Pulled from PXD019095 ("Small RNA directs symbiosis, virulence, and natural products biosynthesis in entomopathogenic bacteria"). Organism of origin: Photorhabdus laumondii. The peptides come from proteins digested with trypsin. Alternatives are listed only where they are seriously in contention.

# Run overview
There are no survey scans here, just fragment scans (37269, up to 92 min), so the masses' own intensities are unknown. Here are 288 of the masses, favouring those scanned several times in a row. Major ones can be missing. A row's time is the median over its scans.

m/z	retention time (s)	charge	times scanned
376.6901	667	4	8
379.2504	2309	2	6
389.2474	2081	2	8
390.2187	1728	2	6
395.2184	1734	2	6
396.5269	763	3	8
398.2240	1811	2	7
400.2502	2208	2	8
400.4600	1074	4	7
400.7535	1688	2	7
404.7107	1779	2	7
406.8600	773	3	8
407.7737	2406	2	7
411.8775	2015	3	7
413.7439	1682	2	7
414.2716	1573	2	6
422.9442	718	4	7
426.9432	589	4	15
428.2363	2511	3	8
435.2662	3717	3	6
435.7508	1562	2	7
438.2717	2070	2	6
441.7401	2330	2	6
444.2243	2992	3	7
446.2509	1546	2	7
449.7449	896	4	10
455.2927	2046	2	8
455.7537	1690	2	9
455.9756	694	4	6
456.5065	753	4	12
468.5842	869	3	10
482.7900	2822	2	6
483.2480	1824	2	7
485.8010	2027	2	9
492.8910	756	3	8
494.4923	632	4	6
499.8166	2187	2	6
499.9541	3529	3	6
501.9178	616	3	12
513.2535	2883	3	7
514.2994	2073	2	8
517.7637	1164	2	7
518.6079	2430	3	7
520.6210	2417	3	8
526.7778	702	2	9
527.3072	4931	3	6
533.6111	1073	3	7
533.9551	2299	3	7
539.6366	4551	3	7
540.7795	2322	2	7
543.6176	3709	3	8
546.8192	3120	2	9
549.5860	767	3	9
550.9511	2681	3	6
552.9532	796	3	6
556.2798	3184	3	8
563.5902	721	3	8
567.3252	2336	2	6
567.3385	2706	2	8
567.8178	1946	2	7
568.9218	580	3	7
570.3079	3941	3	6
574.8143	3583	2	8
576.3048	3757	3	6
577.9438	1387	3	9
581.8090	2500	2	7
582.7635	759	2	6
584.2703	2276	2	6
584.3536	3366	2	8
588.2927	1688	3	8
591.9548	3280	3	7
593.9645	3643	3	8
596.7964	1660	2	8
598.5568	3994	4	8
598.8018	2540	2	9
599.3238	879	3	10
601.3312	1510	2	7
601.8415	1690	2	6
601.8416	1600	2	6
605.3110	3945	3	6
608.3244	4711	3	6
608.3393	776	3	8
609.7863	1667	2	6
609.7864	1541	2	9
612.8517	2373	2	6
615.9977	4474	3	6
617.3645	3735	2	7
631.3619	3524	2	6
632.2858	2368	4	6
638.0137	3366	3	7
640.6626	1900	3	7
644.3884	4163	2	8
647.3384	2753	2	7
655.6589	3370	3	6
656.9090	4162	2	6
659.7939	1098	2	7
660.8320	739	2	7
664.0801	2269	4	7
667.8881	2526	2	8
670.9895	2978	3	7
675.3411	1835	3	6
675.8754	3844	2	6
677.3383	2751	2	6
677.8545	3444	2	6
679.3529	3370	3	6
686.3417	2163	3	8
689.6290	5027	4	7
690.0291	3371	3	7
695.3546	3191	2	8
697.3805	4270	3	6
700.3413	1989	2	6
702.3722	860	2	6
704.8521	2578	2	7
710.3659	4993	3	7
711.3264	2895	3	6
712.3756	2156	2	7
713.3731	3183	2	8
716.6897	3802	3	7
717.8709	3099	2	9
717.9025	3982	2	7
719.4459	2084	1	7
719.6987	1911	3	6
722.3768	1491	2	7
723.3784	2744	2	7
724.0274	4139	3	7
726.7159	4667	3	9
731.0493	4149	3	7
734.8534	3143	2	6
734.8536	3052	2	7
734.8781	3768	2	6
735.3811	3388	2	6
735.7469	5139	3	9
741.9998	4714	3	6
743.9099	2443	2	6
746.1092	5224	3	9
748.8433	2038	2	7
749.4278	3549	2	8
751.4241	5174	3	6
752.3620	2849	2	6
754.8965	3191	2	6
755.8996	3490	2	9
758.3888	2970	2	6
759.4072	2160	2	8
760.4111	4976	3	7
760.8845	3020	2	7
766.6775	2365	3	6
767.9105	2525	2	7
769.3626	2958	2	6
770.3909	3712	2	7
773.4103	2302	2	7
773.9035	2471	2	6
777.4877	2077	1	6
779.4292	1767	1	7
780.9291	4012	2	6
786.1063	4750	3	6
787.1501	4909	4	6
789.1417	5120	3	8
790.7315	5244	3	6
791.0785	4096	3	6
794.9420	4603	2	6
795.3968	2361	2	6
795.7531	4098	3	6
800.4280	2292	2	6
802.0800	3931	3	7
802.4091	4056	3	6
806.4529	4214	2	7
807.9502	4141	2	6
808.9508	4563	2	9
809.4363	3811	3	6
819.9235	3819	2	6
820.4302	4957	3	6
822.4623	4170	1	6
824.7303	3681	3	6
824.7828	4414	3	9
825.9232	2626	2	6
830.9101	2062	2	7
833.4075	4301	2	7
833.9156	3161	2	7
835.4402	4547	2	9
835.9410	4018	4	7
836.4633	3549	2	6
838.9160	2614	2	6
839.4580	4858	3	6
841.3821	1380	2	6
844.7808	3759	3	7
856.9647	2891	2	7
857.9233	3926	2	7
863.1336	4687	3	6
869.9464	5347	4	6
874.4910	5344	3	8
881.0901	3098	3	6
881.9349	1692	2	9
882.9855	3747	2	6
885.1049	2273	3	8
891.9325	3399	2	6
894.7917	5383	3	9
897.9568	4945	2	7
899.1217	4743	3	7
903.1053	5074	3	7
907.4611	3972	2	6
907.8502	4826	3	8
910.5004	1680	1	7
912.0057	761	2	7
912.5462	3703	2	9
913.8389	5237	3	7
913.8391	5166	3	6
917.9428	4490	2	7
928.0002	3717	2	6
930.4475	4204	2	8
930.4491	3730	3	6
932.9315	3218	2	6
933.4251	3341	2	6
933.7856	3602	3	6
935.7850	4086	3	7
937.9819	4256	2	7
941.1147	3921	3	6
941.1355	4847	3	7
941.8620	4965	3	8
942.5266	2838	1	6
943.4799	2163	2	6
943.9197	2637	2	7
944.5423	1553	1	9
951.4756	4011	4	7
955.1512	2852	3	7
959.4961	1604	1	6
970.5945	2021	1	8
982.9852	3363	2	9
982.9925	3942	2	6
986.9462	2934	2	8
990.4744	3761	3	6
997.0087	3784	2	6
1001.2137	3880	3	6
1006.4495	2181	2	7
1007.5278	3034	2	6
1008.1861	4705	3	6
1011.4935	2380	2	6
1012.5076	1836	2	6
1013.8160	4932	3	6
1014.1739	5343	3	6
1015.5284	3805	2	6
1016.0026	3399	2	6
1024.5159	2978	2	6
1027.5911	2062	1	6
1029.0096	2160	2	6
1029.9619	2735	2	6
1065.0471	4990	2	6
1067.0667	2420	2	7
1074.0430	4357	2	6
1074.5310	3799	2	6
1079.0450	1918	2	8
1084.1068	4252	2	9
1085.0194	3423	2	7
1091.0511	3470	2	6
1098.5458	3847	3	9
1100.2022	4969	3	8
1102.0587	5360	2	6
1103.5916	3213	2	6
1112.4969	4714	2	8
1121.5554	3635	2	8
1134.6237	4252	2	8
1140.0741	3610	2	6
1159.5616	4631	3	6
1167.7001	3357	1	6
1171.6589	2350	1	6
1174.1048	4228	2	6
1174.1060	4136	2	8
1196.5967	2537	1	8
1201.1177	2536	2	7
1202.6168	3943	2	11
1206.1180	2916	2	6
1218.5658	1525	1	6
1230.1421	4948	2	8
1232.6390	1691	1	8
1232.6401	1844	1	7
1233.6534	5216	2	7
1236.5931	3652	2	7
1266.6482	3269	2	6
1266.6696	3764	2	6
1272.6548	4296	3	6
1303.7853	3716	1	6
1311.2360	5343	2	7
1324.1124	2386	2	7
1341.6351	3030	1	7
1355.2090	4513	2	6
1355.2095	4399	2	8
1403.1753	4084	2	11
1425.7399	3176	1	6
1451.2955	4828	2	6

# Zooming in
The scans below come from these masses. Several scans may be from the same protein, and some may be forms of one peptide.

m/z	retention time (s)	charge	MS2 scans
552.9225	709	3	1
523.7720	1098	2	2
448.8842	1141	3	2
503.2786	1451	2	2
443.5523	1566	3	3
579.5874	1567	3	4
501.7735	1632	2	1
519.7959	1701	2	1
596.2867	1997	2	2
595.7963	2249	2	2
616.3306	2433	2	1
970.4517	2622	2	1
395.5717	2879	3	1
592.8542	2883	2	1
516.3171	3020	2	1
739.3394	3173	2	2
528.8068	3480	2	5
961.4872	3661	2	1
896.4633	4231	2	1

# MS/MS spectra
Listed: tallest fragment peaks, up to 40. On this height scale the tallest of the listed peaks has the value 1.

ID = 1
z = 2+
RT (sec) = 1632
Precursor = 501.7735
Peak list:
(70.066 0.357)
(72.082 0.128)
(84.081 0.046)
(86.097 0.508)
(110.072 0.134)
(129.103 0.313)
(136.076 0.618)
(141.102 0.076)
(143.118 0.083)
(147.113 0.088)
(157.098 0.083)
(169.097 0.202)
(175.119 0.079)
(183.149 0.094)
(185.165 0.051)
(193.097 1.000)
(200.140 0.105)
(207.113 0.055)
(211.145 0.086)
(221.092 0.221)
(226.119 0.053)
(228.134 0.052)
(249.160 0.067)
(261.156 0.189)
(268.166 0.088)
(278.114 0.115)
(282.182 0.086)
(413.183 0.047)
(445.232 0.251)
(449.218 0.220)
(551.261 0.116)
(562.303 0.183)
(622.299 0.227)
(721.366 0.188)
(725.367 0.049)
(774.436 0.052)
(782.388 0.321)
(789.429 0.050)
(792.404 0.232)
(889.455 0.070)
Potential peptides:
- LPAVATSMGR [99%]
Ion assignments: 175.119 [y_1], 551.261 [y_5], 622.299 [y_6], 721.366 [y_7], 792.404 [y_8], 889.455 [y_9], 445.232 [y_9^2], 211.145 [b_2], 282.182 [b_3], 183.149 [a_2], 268.166 [internal-PAV], 70.066 [immonium P], 72.082 [immonium V], 86.097 [immonium L/I]
Further peaks fit a co-eluting peptide: GYGYLGMNK (2+, m/z 501.74): 147.113 [y_1], 221.092 [b_2], 261.156 [y_2], 278.114 [b_3], 449.218 [y_4], 562.303 [y_5], 725.367 [y_6], 782.388 [y_7]

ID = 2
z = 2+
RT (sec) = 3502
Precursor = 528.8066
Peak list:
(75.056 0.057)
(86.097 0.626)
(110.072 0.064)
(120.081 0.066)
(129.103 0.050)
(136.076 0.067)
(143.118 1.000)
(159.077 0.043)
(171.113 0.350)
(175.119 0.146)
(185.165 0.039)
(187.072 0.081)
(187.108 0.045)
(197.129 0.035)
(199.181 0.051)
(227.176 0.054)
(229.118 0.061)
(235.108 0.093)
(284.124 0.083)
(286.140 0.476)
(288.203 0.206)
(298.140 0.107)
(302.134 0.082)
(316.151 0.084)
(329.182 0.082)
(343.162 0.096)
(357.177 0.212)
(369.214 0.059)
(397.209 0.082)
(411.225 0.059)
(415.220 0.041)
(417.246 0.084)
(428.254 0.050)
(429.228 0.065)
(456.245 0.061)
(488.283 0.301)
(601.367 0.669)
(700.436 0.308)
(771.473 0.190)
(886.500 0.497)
Potential peptides:
- GIDAVLAELR [99%]
Ion assignments: 175.119 [y_1], 288.203 [y_2], 417.246 [y_3], 488.283 [y_4], 601.367 [y_5], 700.436 [y_6], 771.473 [y_7], 886.500 [y_8], 171.113 [b_2], 286.140 [b_3], 357.177 [b_4], 456.245 [b_5], 143.118 [a_2], 329.182 [a_4], 428.254 [a_5], 159.077 [internal-DA-28], 187.072 [internal-DA], 229.118 [internal-ID], 86.097 [immonium L/I]

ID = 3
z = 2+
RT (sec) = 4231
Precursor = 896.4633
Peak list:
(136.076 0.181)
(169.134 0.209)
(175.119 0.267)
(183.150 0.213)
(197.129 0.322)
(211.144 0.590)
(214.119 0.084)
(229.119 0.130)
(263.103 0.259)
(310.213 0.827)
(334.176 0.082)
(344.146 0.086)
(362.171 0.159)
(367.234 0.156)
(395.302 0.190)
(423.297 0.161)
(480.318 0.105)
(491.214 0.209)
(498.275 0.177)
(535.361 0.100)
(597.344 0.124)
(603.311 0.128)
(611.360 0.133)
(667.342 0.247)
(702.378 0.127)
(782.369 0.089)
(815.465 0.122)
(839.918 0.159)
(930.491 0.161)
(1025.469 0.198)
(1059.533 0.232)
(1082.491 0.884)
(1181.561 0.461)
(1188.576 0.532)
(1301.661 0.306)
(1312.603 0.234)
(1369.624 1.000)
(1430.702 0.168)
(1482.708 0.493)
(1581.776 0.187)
Potential peptides:
- LPVIGMVGGWDTYIDR [99%]
Ion assignments: 175.119 [y_1], 667.342 [y_5], 782.369 [y_6], 1025.469 [y_8], 1082.491 [y_9], 1181.561 [y_10], 1312.603 [y_11], 1369.624 [y_12], 1482.708 [y_13], 1581.776 [y_14], 839.918 [y_15^2], 211.144 [b_2], 310.213 [b_3], 423.297 [b_4], 480.318 [b_5], 611.360 [b_6], 183.150 [a_2], 395.302 [a_4], 169.134 [internal-PV-28], 197.129 [internal-PV], 214.119 [internal-VGG], 229.119 [internal-ID], 367.234 [internal-PVIG], 498.275 [internal-PVIGM], 597.344 [internal-PVIGMV], 136.076 [immonium Y]
Further peaks fit a co-eluting peptide: FDVEIEEDLVEEVAR (2+, m/z 896.43): 263.103 [b_2], 362.171 [b_3], 491.214 [b_4], 603.311 [y_5], 702.378 [y_6], 815.465 [y_7], 930.491 [y_8], 1059.533 [y_9], 1188.576 [y_10], 1301.661 [y_11], 1430.702 [y_12]

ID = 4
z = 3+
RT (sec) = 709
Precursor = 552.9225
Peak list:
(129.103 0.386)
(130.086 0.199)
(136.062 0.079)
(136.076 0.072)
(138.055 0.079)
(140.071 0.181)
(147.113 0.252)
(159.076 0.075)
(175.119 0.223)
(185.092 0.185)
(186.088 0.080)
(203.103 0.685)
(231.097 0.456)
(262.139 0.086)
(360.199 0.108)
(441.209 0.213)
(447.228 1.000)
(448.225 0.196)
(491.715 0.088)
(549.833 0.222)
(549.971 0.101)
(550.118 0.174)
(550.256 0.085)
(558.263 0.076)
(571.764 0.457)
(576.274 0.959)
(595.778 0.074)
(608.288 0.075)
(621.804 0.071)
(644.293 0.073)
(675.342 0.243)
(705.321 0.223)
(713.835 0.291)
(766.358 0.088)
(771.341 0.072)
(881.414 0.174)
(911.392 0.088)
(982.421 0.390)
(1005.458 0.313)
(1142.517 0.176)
Potential peptides: unidentified

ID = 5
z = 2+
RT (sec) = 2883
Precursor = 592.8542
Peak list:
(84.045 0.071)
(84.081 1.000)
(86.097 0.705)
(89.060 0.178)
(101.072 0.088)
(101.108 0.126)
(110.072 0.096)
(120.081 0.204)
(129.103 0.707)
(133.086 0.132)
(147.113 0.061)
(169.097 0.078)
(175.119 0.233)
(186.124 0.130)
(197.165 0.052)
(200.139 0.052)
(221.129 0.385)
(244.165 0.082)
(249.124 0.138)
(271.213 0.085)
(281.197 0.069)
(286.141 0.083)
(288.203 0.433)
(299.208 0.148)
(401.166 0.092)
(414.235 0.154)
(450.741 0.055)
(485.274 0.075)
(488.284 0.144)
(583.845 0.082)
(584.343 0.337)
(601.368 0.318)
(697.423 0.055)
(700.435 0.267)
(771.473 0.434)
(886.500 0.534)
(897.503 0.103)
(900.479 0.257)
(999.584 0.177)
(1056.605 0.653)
Compared with scan 2, the neutral mass is about 128.10 Da heavier. Recurring here: that scan's y_1, y_2, y_4, y_5, y_6, y_7 and y_8. Moved by the same mass: that scan's b_2 to 299.208 (b_3 here), b_3 to 414.235 (b_4 here), b_4 to 485.274 (b_5 here), b_5 to 584.343 (b_6 here).
Potential peptides:
- KGIDAVLAELR [99%]
Ion assignments: 175.119 [y_1], 288.203 [y_2], 488.284 [y_4], 601.368 [y_5], 700.435 [y_6], 771.473 [y_7], 886.500 [y_8], 999.584 [y_9], 1056.605 [y_10], 186.124 [b_2], 299.208 [b_3], 414.235 [b_4], 485.274 [b_5], 584.343 [b_6], 697.423 [b_7], 897.503 [b_9], 169.097 [b_2-17], 281.197 [b_3-18], 101.108 [a_1], 271.213 [a_3], 583.845 [prec-18^2], 286.141 [internal-GID], 84.045 [immonium E-18], 84.081 [immonium K-17], 86.097 [immonium L/I]

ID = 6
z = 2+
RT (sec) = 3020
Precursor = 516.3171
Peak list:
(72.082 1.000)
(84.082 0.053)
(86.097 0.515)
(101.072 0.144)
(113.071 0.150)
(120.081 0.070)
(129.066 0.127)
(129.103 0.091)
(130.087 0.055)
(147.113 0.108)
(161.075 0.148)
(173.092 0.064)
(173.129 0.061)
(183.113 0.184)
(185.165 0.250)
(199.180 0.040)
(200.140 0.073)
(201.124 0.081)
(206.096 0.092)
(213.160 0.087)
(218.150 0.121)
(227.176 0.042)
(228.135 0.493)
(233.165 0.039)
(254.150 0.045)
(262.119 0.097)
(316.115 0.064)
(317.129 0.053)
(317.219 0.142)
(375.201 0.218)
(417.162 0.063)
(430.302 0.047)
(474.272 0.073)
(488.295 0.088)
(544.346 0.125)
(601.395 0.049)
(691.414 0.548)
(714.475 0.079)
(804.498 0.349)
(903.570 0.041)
Potential peptides:
- GAVIFNIVAK [90%]
Ion assignments: 147.113 [y_1], 218.150 [y_2], 317.219 [y_3], 430.302 [y_4], 544.346 [y_5], 691.414 [y_6], 804.498 [y_7], 903.570 [y_8], 129.066 [b_2], 228.135 [b_3], 129.103 [y_1-18], 130.087 [y_1-17], 201.124 [y_2-17], 101.072 [a_2], 200.140 [a_3], 185.165 [internal-VI-28], 213.160 [internal-VI], 262.119 [internal-FN], 375.201 [internal-IFN], 474.272 [internal-VIFN], 488.295 [internal-IFNI], 72.082 [immonium V], 84.082 [immonium K-17], 86.097 [immonium L/I], 120.081 [immonium F]

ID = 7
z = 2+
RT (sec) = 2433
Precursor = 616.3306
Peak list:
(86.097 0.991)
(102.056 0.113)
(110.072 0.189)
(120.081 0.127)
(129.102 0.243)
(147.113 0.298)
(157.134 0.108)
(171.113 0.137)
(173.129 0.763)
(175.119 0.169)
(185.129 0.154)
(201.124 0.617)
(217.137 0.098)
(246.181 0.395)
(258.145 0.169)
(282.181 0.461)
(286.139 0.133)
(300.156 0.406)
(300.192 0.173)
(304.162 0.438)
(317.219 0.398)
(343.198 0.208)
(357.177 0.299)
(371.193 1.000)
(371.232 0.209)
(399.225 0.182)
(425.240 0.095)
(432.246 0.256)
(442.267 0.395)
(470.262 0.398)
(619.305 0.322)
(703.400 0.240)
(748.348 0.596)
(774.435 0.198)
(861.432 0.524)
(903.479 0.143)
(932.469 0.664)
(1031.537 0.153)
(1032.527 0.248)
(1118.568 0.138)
Potential peptides:
- LSVAIESLDER [99%]
Ion assignments: 175.119 [y_1], 304.162 [y_2], 619.305 [y_5], 748.348 [y_6], 861.432 [y_7], 932.469 [y_8], 1031.537 [y_9], 1118.568 [y_10], 201.124 [b_2], 300.192 [b_3], 371.232 [b_4], 282.181 [b_3-18], 173.129 [a_2], 157.134 [internal-AI-28], 171.113 [internal-VA], 185.129 [internal-AI], 258.145 [internal-SVA], 86.097 [immonium L/I], 102.056 [immonium E]

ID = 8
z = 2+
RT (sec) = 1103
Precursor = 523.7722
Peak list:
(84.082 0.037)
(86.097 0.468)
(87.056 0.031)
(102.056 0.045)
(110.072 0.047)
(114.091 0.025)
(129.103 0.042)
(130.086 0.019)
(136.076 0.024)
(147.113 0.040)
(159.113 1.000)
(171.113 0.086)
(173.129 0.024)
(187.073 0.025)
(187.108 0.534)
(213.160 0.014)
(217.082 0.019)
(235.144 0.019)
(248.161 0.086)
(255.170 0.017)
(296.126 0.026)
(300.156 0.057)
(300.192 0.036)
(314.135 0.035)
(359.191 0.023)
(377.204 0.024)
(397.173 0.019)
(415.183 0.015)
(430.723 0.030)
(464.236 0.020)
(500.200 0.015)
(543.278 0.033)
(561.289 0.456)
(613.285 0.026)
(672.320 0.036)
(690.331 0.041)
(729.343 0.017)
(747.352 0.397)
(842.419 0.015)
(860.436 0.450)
Potential peptides:
- SVLGEPSETK [99%]
Ion assignments: 147.113 [y_1], 248.161 [y_2], 377.204 [y_3], 464.236 [y_4], 561.289 [y_5], 690.331 [y_6], 747.352 [y_7], 860.436 [y_8], 430.723 [y_8^2], 187.108 [b_2], 300.192 [b_3], 129.103 [y_1-18], 130.086 [y_1-17], 359.191 [y_3-18], 543.278 [y_5-18], 672.320 [y_6-18], 729.343 [y_7-18], 842.419 [y_8-18], 159.113 [a_2], 171.113 [internal-LG], 187.073 [internal-GE], 213.160 [internal-VL], 217.082 [internal-SE], 296.126 [internal-EPS-18], 300.156 [internal-LGE], 314.135 [internal-EPS], 415.183 [internal-PSET], 84.082 [immonium K-17], 86.097 [immonium L/I], 102.056 [immonium E]

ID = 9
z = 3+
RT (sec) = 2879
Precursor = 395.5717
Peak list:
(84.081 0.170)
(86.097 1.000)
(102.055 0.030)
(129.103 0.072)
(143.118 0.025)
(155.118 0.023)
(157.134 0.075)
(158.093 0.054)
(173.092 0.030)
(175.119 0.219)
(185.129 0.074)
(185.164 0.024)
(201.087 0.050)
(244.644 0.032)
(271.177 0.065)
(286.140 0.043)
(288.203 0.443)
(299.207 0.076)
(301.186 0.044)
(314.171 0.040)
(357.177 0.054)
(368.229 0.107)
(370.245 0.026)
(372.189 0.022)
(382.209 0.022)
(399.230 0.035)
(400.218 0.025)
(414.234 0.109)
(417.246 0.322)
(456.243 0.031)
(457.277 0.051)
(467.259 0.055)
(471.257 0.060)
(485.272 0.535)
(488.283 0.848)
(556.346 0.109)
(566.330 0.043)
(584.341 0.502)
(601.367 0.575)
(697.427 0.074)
The same neutral mass as scan 5, in a different charge state and at about the same time. Shared peaks include that scan's b_4, b_5, b_6, b_7, y_1, y_2, y_4 and y_5.
Potential peptides:
- KGIDAVLAELR [99%]
Ion assignments: 175.119 [y_1], 288.203 [y_2], 417.246 [y_3], 488.283 [y_4], 244.644 [y_4^2], 601.367 [y_5], 301.186 [y_5^2], 299.207 [b_3], 414.234 [b_4], 485.272 [b_5], 584.341 [b_6], 697.427 [b_7], 158.093 [y_1-17], 271.177 [y_2-17], 399.230 [y_3-18], 400.218 [y_3-17], 471.257 [y_4-17], 467.259 [b_5-18], 566.330 [b_6-18], 457.277 [a_5], 556.346 [a_6], 157.134 [internal-LA-28], 173.092 [internal-AE-28], 185.129 [internal-LA], 201.087 [internal-AE], 286.140 [internal-GID], 314.171 [internal-LAE], 357.177 [internal-GIDA], 84.081 [immonium K-17], 86.097 [immonium L/I], 102.055 [immonium E]

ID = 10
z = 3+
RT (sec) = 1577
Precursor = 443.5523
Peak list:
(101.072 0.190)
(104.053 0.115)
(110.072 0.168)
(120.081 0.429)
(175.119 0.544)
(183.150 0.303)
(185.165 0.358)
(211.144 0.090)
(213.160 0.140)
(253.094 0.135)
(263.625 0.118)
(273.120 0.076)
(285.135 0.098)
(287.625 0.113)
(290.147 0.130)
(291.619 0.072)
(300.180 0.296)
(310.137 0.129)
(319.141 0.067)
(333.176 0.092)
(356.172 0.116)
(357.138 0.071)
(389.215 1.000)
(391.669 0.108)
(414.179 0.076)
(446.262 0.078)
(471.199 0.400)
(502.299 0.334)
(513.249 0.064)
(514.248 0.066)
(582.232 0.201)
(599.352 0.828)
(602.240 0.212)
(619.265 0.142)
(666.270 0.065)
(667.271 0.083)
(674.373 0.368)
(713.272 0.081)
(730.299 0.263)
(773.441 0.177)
Potential peptides:
- AFHDMQPIVDR [99%]
Ion assignments: 175.119 [y_1], 290.147 [y_2], 389.215 [y_3], 502.299 [y_4], 599.352 [y_5], 300.180 [y_5^2], 356.172 [b_3], 471.199 [b_4], 602.240 [b_5], 730.299 [b_6], 414.179 [b_7^2], 273.120 [y_2-17], 713.272 [b_6-17], 357.138 [b_6-17^2], 183.150 [internal-PI-28], 185.165 [internal-IV-28], 211.144 [internal-PI], 213.160 [internal-IV], 253.094 [internal-HD], 285.135 [internal-FH], 101.072 [immonium Q], 104.053 [immonium M], 110.072 [immonium H], 120.081 [immonium F]

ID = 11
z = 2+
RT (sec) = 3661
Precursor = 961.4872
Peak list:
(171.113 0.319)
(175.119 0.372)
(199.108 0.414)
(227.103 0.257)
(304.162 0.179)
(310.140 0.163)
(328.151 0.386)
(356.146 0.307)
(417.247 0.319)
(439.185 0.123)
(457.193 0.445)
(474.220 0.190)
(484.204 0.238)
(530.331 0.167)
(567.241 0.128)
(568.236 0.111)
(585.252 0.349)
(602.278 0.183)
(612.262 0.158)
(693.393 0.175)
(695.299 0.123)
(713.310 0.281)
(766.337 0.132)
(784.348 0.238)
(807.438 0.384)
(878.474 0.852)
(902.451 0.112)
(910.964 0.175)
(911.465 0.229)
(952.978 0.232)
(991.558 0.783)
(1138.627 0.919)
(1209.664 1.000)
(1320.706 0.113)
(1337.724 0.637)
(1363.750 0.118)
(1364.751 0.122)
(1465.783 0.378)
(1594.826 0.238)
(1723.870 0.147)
Potential peptides:
- TPEEQQAFLANYILER [99%]
Ion assignments: 175.119 [y_1], 304.162 [y_2], 417.247 [y_3], 530.331 [y_4], 693.393 [y_5], 807.438 [y_6], 878.474 [y_7], 991.558 [y_8], 1138.627 [y_9], 1209.664 [y_10], 1337.724 [y_11], 1465.783 [y_12], 1594.826 [y_13], 1723.870 [y_14], 910.964 [y_15^2], 199.108 [b_2], 328.151 [b_3], 457.193 [b_4], 585.252 [b_5], 713.310 [b_6], 784.348 [b_7], 1320.706 [y_11-17], 902.451 [y_15-17^2], 310.140 [b_3-18], 439.185 [b_4-18], 567.241 [b_5-18], 695.299 [b_6-18], 766.337 [b_7-18], 171.113 [a_2], 952.978 [prec-17^2], 227.103 [internal-PE], 356.146 [internal-PEE], 484.204 [internal-PEEQ], 612.262 [internal-PEEQQ], 911.465 [y_15^2 13C]

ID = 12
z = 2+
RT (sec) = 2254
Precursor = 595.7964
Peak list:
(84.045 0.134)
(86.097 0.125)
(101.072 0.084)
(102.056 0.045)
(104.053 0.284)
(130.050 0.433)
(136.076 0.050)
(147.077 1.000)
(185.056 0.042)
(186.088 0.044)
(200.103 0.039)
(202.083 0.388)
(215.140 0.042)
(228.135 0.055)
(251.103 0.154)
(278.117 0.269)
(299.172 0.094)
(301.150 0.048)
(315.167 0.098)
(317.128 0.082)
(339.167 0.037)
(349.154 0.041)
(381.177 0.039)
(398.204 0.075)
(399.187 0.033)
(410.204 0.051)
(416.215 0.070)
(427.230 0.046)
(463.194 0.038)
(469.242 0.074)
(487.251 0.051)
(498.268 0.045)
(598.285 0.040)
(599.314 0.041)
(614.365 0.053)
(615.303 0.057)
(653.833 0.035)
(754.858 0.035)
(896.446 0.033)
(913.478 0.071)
Potential peptides:
- SNLTAQINAMQ [99%]
Ion assignments: 147.077 [y_1], 278.117 [y_2], 349.154 [y_3], 463.194 [y_4], 202.083 [b_2], 315.167 [b_3], 416.215 [b_4], 487.251 [b_5], 913.478 [b_9], 130.050 [y_1-17], 185.056 [b_2-17], 398.204 [b_4-18], 399.187 [b_4-17], 469.242 [b_5-18], 598.285 [b_6-17], 896.446 [b_9-17], 186.088 [internal-NA], 200.103 [internal-AQ], 215.140 [internal-LT], 228.135 [internal-NL], 299.172 [internal-INA], 301.150 [internal-TAQ], 317.128 [internal-NAM], 427.230 [internal-AQIN], 84.045 [immonium Q-17], 86.097 [immonium L/I], 101.072 [immonium Q], 104.053 [immonium M]

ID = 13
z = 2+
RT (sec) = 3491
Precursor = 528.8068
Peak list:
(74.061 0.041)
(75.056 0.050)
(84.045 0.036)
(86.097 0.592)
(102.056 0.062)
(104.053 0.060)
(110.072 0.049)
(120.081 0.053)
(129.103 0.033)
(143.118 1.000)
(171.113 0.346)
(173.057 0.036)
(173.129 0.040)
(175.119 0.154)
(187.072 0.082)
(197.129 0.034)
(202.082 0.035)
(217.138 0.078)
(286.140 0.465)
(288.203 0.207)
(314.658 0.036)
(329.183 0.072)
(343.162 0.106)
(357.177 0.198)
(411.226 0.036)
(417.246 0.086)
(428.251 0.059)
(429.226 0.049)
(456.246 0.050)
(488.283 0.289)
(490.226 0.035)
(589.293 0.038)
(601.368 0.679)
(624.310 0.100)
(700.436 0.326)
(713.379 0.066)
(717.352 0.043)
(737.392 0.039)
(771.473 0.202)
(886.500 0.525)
The same precursor as scan 2 and at about the same time. Recurring here: scan 2's y_1, y_2, y_3, y_4, y_5, y_6, y_7 and y_8.
Potential peptides:
- GIDAVLAELR [99%]
Ion assignments: 175.119 [y_1], 288.203 [y_2], 417.246 [y_3], 488.283 [y_4], 601.368 [y_5], 700.436 [y_6], 771.473 [y_7], 886.500 [y_8], 171.113 [b_2], 286.140 [b_3], 357.177 [b_4], 456.246 [b_5], 143.118 [a_2], 329.183 [a_4], 428.251 [a_5], 187.072 [internal-DA], 84.045 [immonium E-18], 86.097 [immonium L/I], 102.056 [immonium E]

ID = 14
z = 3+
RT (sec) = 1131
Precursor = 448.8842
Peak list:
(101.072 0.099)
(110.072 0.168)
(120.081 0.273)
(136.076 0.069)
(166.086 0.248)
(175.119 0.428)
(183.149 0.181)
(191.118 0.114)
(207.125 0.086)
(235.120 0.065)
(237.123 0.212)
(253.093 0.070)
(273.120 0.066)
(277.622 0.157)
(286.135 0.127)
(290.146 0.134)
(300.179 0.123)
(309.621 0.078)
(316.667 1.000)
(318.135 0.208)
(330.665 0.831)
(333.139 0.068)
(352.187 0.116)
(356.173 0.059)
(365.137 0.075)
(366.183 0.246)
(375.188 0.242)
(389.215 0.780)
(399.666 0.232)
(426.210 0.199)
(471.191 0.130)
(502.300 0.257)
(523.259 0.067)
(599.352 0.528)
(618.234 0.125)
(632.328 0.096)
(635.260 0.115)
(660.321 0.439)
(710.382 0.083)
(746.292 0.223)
Compared with scan 10, this peptide measures about 16.00 Da heavier. The peaks in common include that scan's b_3, y_1, y_2, y_3, y_4, y_5 and y_5^2. Shifted by that mass: that scan's b_5 to 618.234, b_6 to 746.292.
Potential peptides:
- AFHDM(ox)QPIVDR [99%]
Ion assignments: 175.119 [y_1], 290.146 [y_2], 389.215 [y_3], 502.300 [y_4], 599.352 [y_5], 300.179 [y_5^2], 356.173 [b_3], 618.234 [b_5], 309.621 [b_5^2], 746.292 [b_6], 273.120 [y_2-17], 710.382 [y_6-17], 365.137 [b_6-17^2], 191.118 [a_2], 253.093 [internal-HD], 101.072 [immonium Q], 110.072 [immonium H], 120.081 [immonium F]

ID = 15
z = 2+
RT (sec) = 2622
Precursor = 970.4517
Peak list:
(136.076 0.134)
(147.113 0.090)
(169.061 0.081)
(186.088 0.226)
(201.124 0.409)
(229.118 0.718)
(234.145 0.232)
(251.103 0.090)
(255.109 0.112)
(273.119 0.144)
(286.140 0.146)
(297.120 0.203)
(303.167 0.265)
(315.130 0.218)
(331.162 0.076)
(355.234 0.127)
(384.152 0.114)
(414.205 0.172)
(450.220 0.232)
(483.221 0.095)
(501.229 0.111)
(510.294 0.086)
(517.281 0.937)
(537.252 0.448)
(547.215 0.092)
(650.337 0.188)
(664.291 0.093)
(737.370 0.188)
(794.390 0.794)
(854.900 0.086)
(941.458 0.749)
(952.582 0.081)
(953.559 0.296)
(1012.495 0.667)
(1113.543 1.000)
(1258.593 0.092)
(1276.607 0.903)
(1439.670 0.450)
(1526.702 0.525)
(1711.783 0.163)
Potential peptides:
- VEGQSYYTAFGSLSSESK [99%]
Ion assignments: 147.113 [y_1], 234.145 [y_2], 450.220 [y_4], 537.252 [y_5], 650.337 [y_6], 737.370 [y_7], 794.390 [y_8], 941.458 [y_9], 1012.495 [y_10], 1113.543 [y_11], 1276.607 [y_12], 1439.670 [y_13], 1526.702 [y_14], 1711.783 [y_16], 229.118 [b_2], 286.140 [b_3], 501.229 [b_5], 664.291 [b_6], 1258.593 [y_12-18], 483.221 [b_5-18], 201.124 [a_2], 186.088 [internal-GQ], 251.103 [internal-SY], 255.109 [internal-GQS-18], 273.119 [internal-GQS], 297.120 [internal-EGQ-18], 315.130 [internal-EGQ], 136.076 [immonium Y]

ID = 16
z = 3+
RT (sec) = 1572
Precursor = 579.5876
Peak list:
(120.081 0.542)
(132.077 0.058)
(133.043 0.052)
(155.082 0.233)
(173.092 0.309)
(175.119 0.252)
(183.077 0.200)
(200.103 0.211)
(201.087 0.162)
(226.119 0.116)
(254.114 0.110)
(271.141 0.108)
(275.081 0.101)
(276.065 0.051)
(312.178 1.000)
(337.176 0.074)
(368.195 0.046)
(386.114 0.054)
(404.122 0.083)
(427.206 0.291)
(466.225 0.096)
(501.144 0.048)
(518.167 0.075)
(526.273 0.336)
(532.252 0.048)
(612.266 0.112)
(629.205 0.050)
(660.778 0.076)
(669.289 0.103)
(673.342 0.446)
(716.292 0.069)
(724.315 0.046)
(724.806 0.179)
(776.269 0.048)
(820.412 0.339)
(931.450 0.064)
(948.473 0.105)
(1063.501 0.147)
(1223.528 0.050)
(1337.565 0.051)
Potential peptides: unidentified

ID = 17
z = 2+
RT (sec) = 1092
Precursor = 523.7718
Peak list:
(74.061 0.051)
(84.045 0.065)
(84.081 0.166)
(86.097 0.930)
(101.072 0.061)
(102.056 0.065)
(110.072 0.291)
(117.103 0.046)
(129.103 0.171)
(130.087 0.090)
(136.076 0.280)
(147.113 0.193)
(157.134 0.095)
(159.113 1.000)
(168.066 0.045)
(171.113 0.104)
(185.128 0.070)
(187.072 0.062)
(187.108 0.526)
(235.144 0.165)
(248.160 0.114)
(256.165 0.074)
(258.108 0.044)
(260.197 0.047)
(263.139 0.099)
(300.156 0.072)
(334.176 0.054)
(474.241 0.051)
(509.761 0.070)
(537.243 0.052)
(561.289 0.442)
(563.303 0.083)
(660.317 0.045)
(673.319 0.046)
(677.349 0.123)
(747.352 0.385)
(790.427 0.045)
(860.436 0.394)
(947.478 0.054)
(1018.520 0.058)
Same precursor as scan 8 and at about the same time. The peaks in common include that scan's b_2, y_1, y_2, y_5, y_7 and y_8.
Potential peptides:
- SVLGEPSETK [99%]
Ion assignments: 147.113 [y_1], 248.160 [y_2], 561.289 [y_5], 747.352 [y_7], 860.436 [y_8], 187.108 [b_2], 129.103 [y_1-18], 130.087 [y_1-17], 159.113 [a_2], 171.113 [internal-LG], 300.156 [internal-LGE], 74.061 [immonium T], 84.045 [immonium E-18], 84.081 [immonium K-17], 86.097 [immonium L/I], 102.056 [immonium E]
Further peaks fit a co-eluting peptide: EGALNSSEIK (2+, m/z 524.27): 187.072 [b_2], 258.108 [b_3], 260.197 [y_2], 563.303 [y_5], 677.349 [y_6], 790.427 [y_7]

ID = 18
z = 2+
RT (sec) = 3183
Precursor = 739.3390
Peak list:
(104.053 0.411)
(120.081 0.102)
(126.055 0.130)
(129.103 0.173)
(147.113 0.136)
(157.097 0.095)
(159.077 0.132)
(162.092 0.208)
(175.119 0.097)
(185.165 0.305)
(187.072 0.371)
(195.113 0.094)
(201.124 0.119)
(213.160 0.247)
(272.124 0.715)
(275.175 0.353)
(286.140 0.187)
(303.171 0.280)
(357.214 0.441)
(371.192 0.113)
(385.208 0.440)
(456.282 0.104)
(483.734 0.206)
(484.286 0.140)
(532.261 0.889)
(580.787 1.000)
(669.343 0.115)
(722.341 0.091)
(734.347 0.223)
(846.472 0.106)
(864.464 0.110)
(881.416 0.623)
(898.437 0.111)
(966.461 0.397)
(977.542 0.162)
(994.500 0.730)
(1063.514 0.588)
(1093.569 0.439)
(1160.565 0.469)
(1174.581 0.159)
Potential peptides:
- GEMPPPFLSEMDK [99%]
Ion assignments: 147.113 [y_1], 722.341 [y_6], 966.461 [y_8], 483.734 [y_8^2], 1063.514 [y_9], 532.261 [y_9^2], 1160.565 [y_10], 580.787 [y_10^2], 187.072 [b_2], 129.103 [y_1-18], 159.077 [a_2], 195.113 [internal-PP], 201.124 [internal-LS], 104.053 [immonium M], 120.081 [immonium F]

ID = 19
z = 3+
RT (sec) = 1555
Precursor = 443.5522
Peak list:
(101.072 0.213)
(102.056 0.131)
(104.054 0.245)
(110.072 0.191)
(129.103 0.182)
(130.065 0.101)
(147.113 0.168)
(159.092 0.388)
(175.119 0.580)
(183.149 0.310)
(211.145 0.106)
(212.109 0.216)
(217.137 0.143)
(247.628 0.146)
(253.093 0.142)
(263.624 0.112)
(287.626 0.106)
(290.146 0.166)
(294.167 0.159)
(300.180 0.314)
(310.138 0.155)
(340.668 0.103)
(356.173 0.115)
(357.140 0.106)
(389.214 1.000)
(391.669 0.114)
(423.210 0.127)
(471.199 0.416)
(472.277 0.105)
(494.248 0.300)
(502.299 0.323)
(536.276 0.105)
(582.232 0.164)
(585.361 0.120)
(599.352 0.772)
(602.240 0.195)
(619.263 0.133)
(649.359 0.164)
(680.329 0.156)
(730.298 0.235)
Same precursor as scan 10 and at about the same time. Shared peaks include scan 10's b_5, b_6, y_1, y_2, y_3, y_4, y_5 and y_5^2.
Potential peptides:
- AFHDMQPIVDR [99%]
Ion assignments: 175.119 [y_1], 290.146 [y_2], 389.214 [y_3], 502.299 [y_4], 599.352 [y_5], 300.180 [y_5^2], 356.173 [b_3], 471.199 [b_4], 602.240 [b_5], 730.298 [b_6], 357.140 [b_6-17^2], 183.149 [internal-PI-28], 211.145 [internal-PI], 253.093 [internal-HD], 101.072 [immonium Q], 104.054 [immonium M], 110.072 [immonium H]
Further peaks fit a co-eluting peptide: RHEAWLM(ox)LEK (3+, m/z 443.56): 147.113 [y_1], 294.167 [b_2], 423.210 [b_3], 494.248 [b_4], 536.276 [y_4], 649.359 [y_5], 680.329 [b_5]

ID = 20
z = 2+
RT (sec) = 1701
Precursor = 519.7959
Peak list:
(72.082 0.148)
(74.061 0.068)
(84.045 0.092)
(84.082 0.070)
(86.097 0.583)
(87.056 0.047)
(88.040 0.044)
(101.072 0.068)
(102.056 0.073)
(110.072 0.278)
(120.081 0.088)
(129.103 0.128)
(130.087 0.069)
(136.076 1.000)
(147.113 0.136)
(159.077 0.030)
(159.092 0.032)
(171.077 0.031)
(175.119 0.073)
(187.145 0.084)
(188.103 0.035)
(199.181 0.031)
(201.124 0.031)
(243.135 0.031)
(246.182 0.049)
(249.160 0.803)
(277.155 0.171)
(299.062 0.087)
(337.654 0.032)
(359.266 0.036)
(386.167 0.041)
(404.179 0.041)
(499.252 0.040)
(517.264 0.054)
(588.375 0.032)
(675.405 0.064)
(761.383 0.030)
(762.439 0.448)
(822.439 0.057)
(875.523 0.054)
Potential peptides:
- YLSSASALVK [99%]
Ion assignments: 147.113 [y_1], 246.182 [y_2], 359.266 [y_3], 588.375 [y_6], 675.405 [y_7], 762.439 [y_8], 875.523 [y_9], 277.155 [b_2], 129.103 [y_1-18], 130.087 [y_1-17], 249.160 [a_2], 159.077 [internal-SA], 201.124 [internal-LS], 72.082 [immonium V], 84.082 [immonium K-17], 86.097 [immonium L/I], 136.076 [immonium Y]

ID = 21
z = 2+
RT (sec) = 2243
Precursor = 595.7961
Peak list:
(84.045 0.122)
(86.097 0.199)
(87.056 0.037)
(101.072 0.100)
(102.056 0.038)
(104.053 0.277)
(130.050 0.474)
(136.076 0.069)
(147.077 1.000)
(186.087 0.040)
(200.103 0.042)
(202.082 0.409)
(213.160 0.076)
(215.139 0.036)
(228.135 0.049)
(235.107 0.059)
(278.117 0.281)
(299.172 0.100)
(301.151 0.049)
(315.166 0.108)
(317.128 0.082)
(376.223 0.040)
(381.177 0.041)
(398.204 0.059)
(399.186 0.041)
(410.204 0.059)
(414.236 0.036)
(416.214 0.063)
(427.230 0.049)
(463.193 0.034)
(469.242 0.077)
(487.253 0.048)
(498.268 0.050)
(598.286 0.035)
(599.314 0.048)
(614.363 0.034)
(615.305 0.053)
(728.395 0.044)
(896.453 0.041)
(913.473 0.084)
Same precursor as scan 12 and at about the same time. Shared peaks include that scan's b_2, b_3, b_4, b_5, b_9, y_1, y_2 and y_4.
Potential peptides:
- SNLTAQINAMQ [99%]
Ion assignments: 147.077 [y_1], 278.117 [y_2], 463.193 [y_4], 202.082 [b_2], 315.166 [b_3], 416.214 [b_4], 487.253 [b_5], 615.305 [b_6], 728.395 [b_7], 913.473 [b_9], 130.050 [y_1-17], 398.204 [b_4-18], 399.186 [b_4-17], 469.242 [b_5-18], 598.286 [b_6-17], 896.453 [b_9-17], 186.087 [internal-NA], 200.103 [internal-AQ], 215.139 [internal-LT], 228.135 [internal-NL], 299.172 [internal-INA], 301.151 [internal-TAQ], 317.128 [internal-NAM], 414.236 [internal-LTAQ], 427.230 [internal-AQIN], 84.045 [immonium Q-17], 86.097 [immonium L/I], 87.056 [immonium N], 101.072 [immonium Q], 104.053 [immonium M]

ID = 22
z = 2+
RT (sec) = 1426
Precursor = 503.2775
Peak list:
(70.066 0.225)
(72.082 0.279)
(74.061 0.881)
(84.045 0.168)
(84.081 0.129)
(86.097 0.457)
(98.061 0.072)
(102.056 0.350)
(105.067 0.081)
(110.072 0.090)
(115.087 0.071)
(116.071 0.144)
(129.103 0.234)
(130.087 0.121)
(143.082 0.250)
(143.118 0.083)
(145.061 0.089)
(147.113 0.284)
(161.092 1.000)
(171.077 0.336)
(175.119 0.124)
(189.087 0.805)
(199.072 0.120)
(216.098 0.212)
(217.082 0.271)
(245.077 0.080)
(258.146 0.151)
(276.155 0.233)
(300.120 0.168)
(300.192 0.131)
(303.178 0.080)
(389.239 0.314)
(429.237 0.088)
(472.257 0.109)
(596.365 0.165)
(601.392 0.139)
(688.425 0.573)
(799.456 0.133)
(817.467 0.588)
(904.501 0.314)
Potential peptides:
- TSESVLLEK [99%]
Ion assignments: 147.113 [y_1], 276.155 [y_2], 389.239 [y_3], 601.392 [y_5], 688.425 [y_6], 817.467 [y_7], 904.501 [y_8], 189.087 [b_2], 129.103 [y_1-18], 130.087 [y_1-17], 258.146 [y_2-18], 799.456 [y_7-18], 171.077 [b_2-18], 300.120 [b_3-18], 74.061 [a_1], 161.092 [a_2], 199.072 [internal-SE-18], 217.082 [internal-SE], 300.192 [internal-SVL], 429.237 [internal-ESVL], 72.082 [immonium V], 84.045 [immonium E-18], 84.081 [immonium K-17], 86.097 [immonium L/I], 102.056 [immonium E]

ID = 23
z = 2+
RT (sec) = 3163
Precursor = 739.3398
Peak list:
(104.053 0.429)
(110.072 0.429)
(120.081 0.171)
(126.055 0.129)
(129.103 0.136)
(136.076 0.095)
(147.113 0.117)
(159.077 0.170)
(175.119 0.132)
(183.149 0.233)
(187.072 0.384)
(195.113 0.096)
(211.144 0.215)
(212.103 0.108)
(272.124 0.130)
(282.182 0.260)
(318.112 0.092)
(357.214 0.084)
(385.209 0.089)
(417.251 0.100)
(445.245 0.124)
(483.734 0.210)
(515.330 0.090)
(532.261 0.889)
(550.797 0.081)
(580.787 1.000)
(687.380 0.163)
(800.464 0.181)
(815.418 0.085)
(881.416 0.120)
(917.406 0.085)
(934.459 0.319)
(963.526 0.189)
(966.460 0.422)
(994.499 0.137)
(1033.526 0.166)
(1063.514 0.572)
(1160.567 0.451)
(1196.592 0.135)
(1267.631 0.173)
Same precursor as scan 18 and at about the same time. Shared peaks include scan 18's b_2, y_1, y_8, y_8^2, y_9, y_9^2, y_10 and y_10^2.
Potential peptides:
- GEMPPPFLSEMDK [90%]
Ion assignments: 147.113 [y_1], 966.460 [y_8], 483.734 [y_8^2], 1063.514 [y_9], 532.261 [y_9^2], 1160.567 [y_10], 580.787 [y_10^2], 187.072 [b_2], 318.112 [b_3], 129.103 [y_1-18], 159.077 [a_2], 195.113 [internal-PP], 445.245 [internal-PFLS], 104.053 [immonium M], 120.081 [immonium F]

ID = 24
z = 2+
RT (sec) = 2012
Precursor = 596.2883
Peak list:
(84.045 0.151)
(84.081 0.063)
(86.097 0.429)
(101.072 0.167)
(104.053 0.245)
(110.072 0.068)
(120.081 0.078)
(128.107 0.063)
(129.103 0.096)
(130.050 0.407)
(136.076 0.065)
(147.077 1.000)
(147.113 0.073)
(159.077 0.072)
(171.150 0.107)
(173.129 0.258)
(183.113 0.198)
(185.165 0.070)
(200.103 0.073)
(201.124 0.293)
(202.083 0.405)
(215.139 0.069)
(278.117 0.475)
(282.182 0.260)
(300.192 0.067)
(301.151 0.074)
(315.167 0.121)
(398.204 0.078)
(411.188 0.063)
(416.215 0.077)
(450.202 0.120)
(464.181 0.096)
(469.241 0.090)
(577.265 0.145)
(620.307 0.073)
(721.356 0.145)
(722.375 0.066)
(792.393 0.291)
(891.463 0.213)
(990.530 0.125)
Compared with scan 12, the neutral mass is about 0.98 Da heavier. Recurring here: scan 12's b_2, b_3, b_4, y_1 and y_2. Moved by the same mass: that scan's y_4 to 464.181.
Potential peptides:
- SNLTAQIN(deam)AMQ [95%]
Ion assignments: 147.077 [y_1], 278.117 [y_2], 464.181 [y_4], 577.265 [y_5], 202.083 [b_2], 315.167 [b_3], 416.215 [b_4], 130.050 [y_1-17], 398.204 [b_4-18], 469.241 [b_5-18], 200.103 [internal-AQ], 215.139 [internal-LT], 301.151 [internal-TAQ], 84.045 [immonium Q-17], 86.097 [immonium L/I], 101.072 [immonium Q], 104.053 [immonium M]

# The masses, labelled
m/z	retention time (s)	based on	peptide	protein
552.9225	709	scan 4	no label	-
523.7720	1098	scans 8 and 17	SVLGEPSETK	Pyocin immunity protein (A0A6L9JQJ6)
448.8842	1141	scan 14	AFHDM(ox)QPIVDR	rpsT
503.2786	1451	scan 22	TSESVLLEK	Helix-turn-helix domain-containing protein (A0A6L9JMI2)
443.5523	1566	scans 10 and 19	AFHDMQPIVDR	rpsT
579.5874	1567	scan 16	no label	-
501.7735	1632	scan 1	LPAVATSMGR	Helix-turn-helix domain-containing protein (A0A6L9JMI2)
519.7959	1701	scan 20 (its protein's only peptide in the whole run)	YLSSASALVK	bepA (rests on one peptide)
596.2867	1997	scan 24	SNLTAQIN(deam)AMQ	rpsT
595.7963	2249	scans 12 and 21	SNLTAQINAMQ	rpsT
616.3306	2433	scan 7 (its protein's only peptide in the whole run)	LSVAIESLDER	rpoH (rests on one peptide)
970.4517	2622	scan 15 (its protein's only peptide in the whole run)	VEGQSYYTAFGSLSSESK	DUF2170 family protein (A0A6L9JUE0) (rests on one peptide)
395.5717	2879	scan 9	KGIDAVLAELR	rpmB
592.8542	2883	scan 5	KGIDAVLAELR	rpmB
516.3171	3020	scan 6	GAVIFNIVAK	-
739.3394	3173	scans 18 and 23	GEMPPPFLSEMDK	Pyocin immunity protein (A0A6L9JQJ6)
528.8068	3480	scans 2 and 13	GIDAVLAELR	rpmB
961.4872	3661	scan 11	TPEEQQAFLANYILER	Helix-turn-helix domain-containing protein (A0A6L9JMI2)
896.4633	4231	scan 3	LPVIGMVGGWDTYIDR	Pyocin immunity protein (A0A6L9JQJ6)

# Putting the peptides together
- Scans 1, 11 and 22: 3 peptides of Helix-turn-helix domain-containing protein (GPY51_14390, A0A6L9JMI2). These scans cover residues 137-146, 153-168 and 230-238 of its 256 residues.
- Scans 2, 5, 9 and 13: 2 peptides of Large ribosomal subunit protein bL28 (rpmB, Q7MY29). These scans cover residues 62-72 of its 78 residues.
- Scans 3, 8, 17, 18 and 23: 3 peptides of Pyocin immunity protein (GPY51_16170, A0A6L9JQJ6). These scans cover residues 76-88, 93-102 and 107-122 of its 150 residues.
- Scans 10, 12, 14, 19, 21 and 24: 2 peptides of Small ribosomal subunit protein bS20 (rpsT, Q7N8X4). These scans cover residues 50-60 and 77-87 of its 87 residues.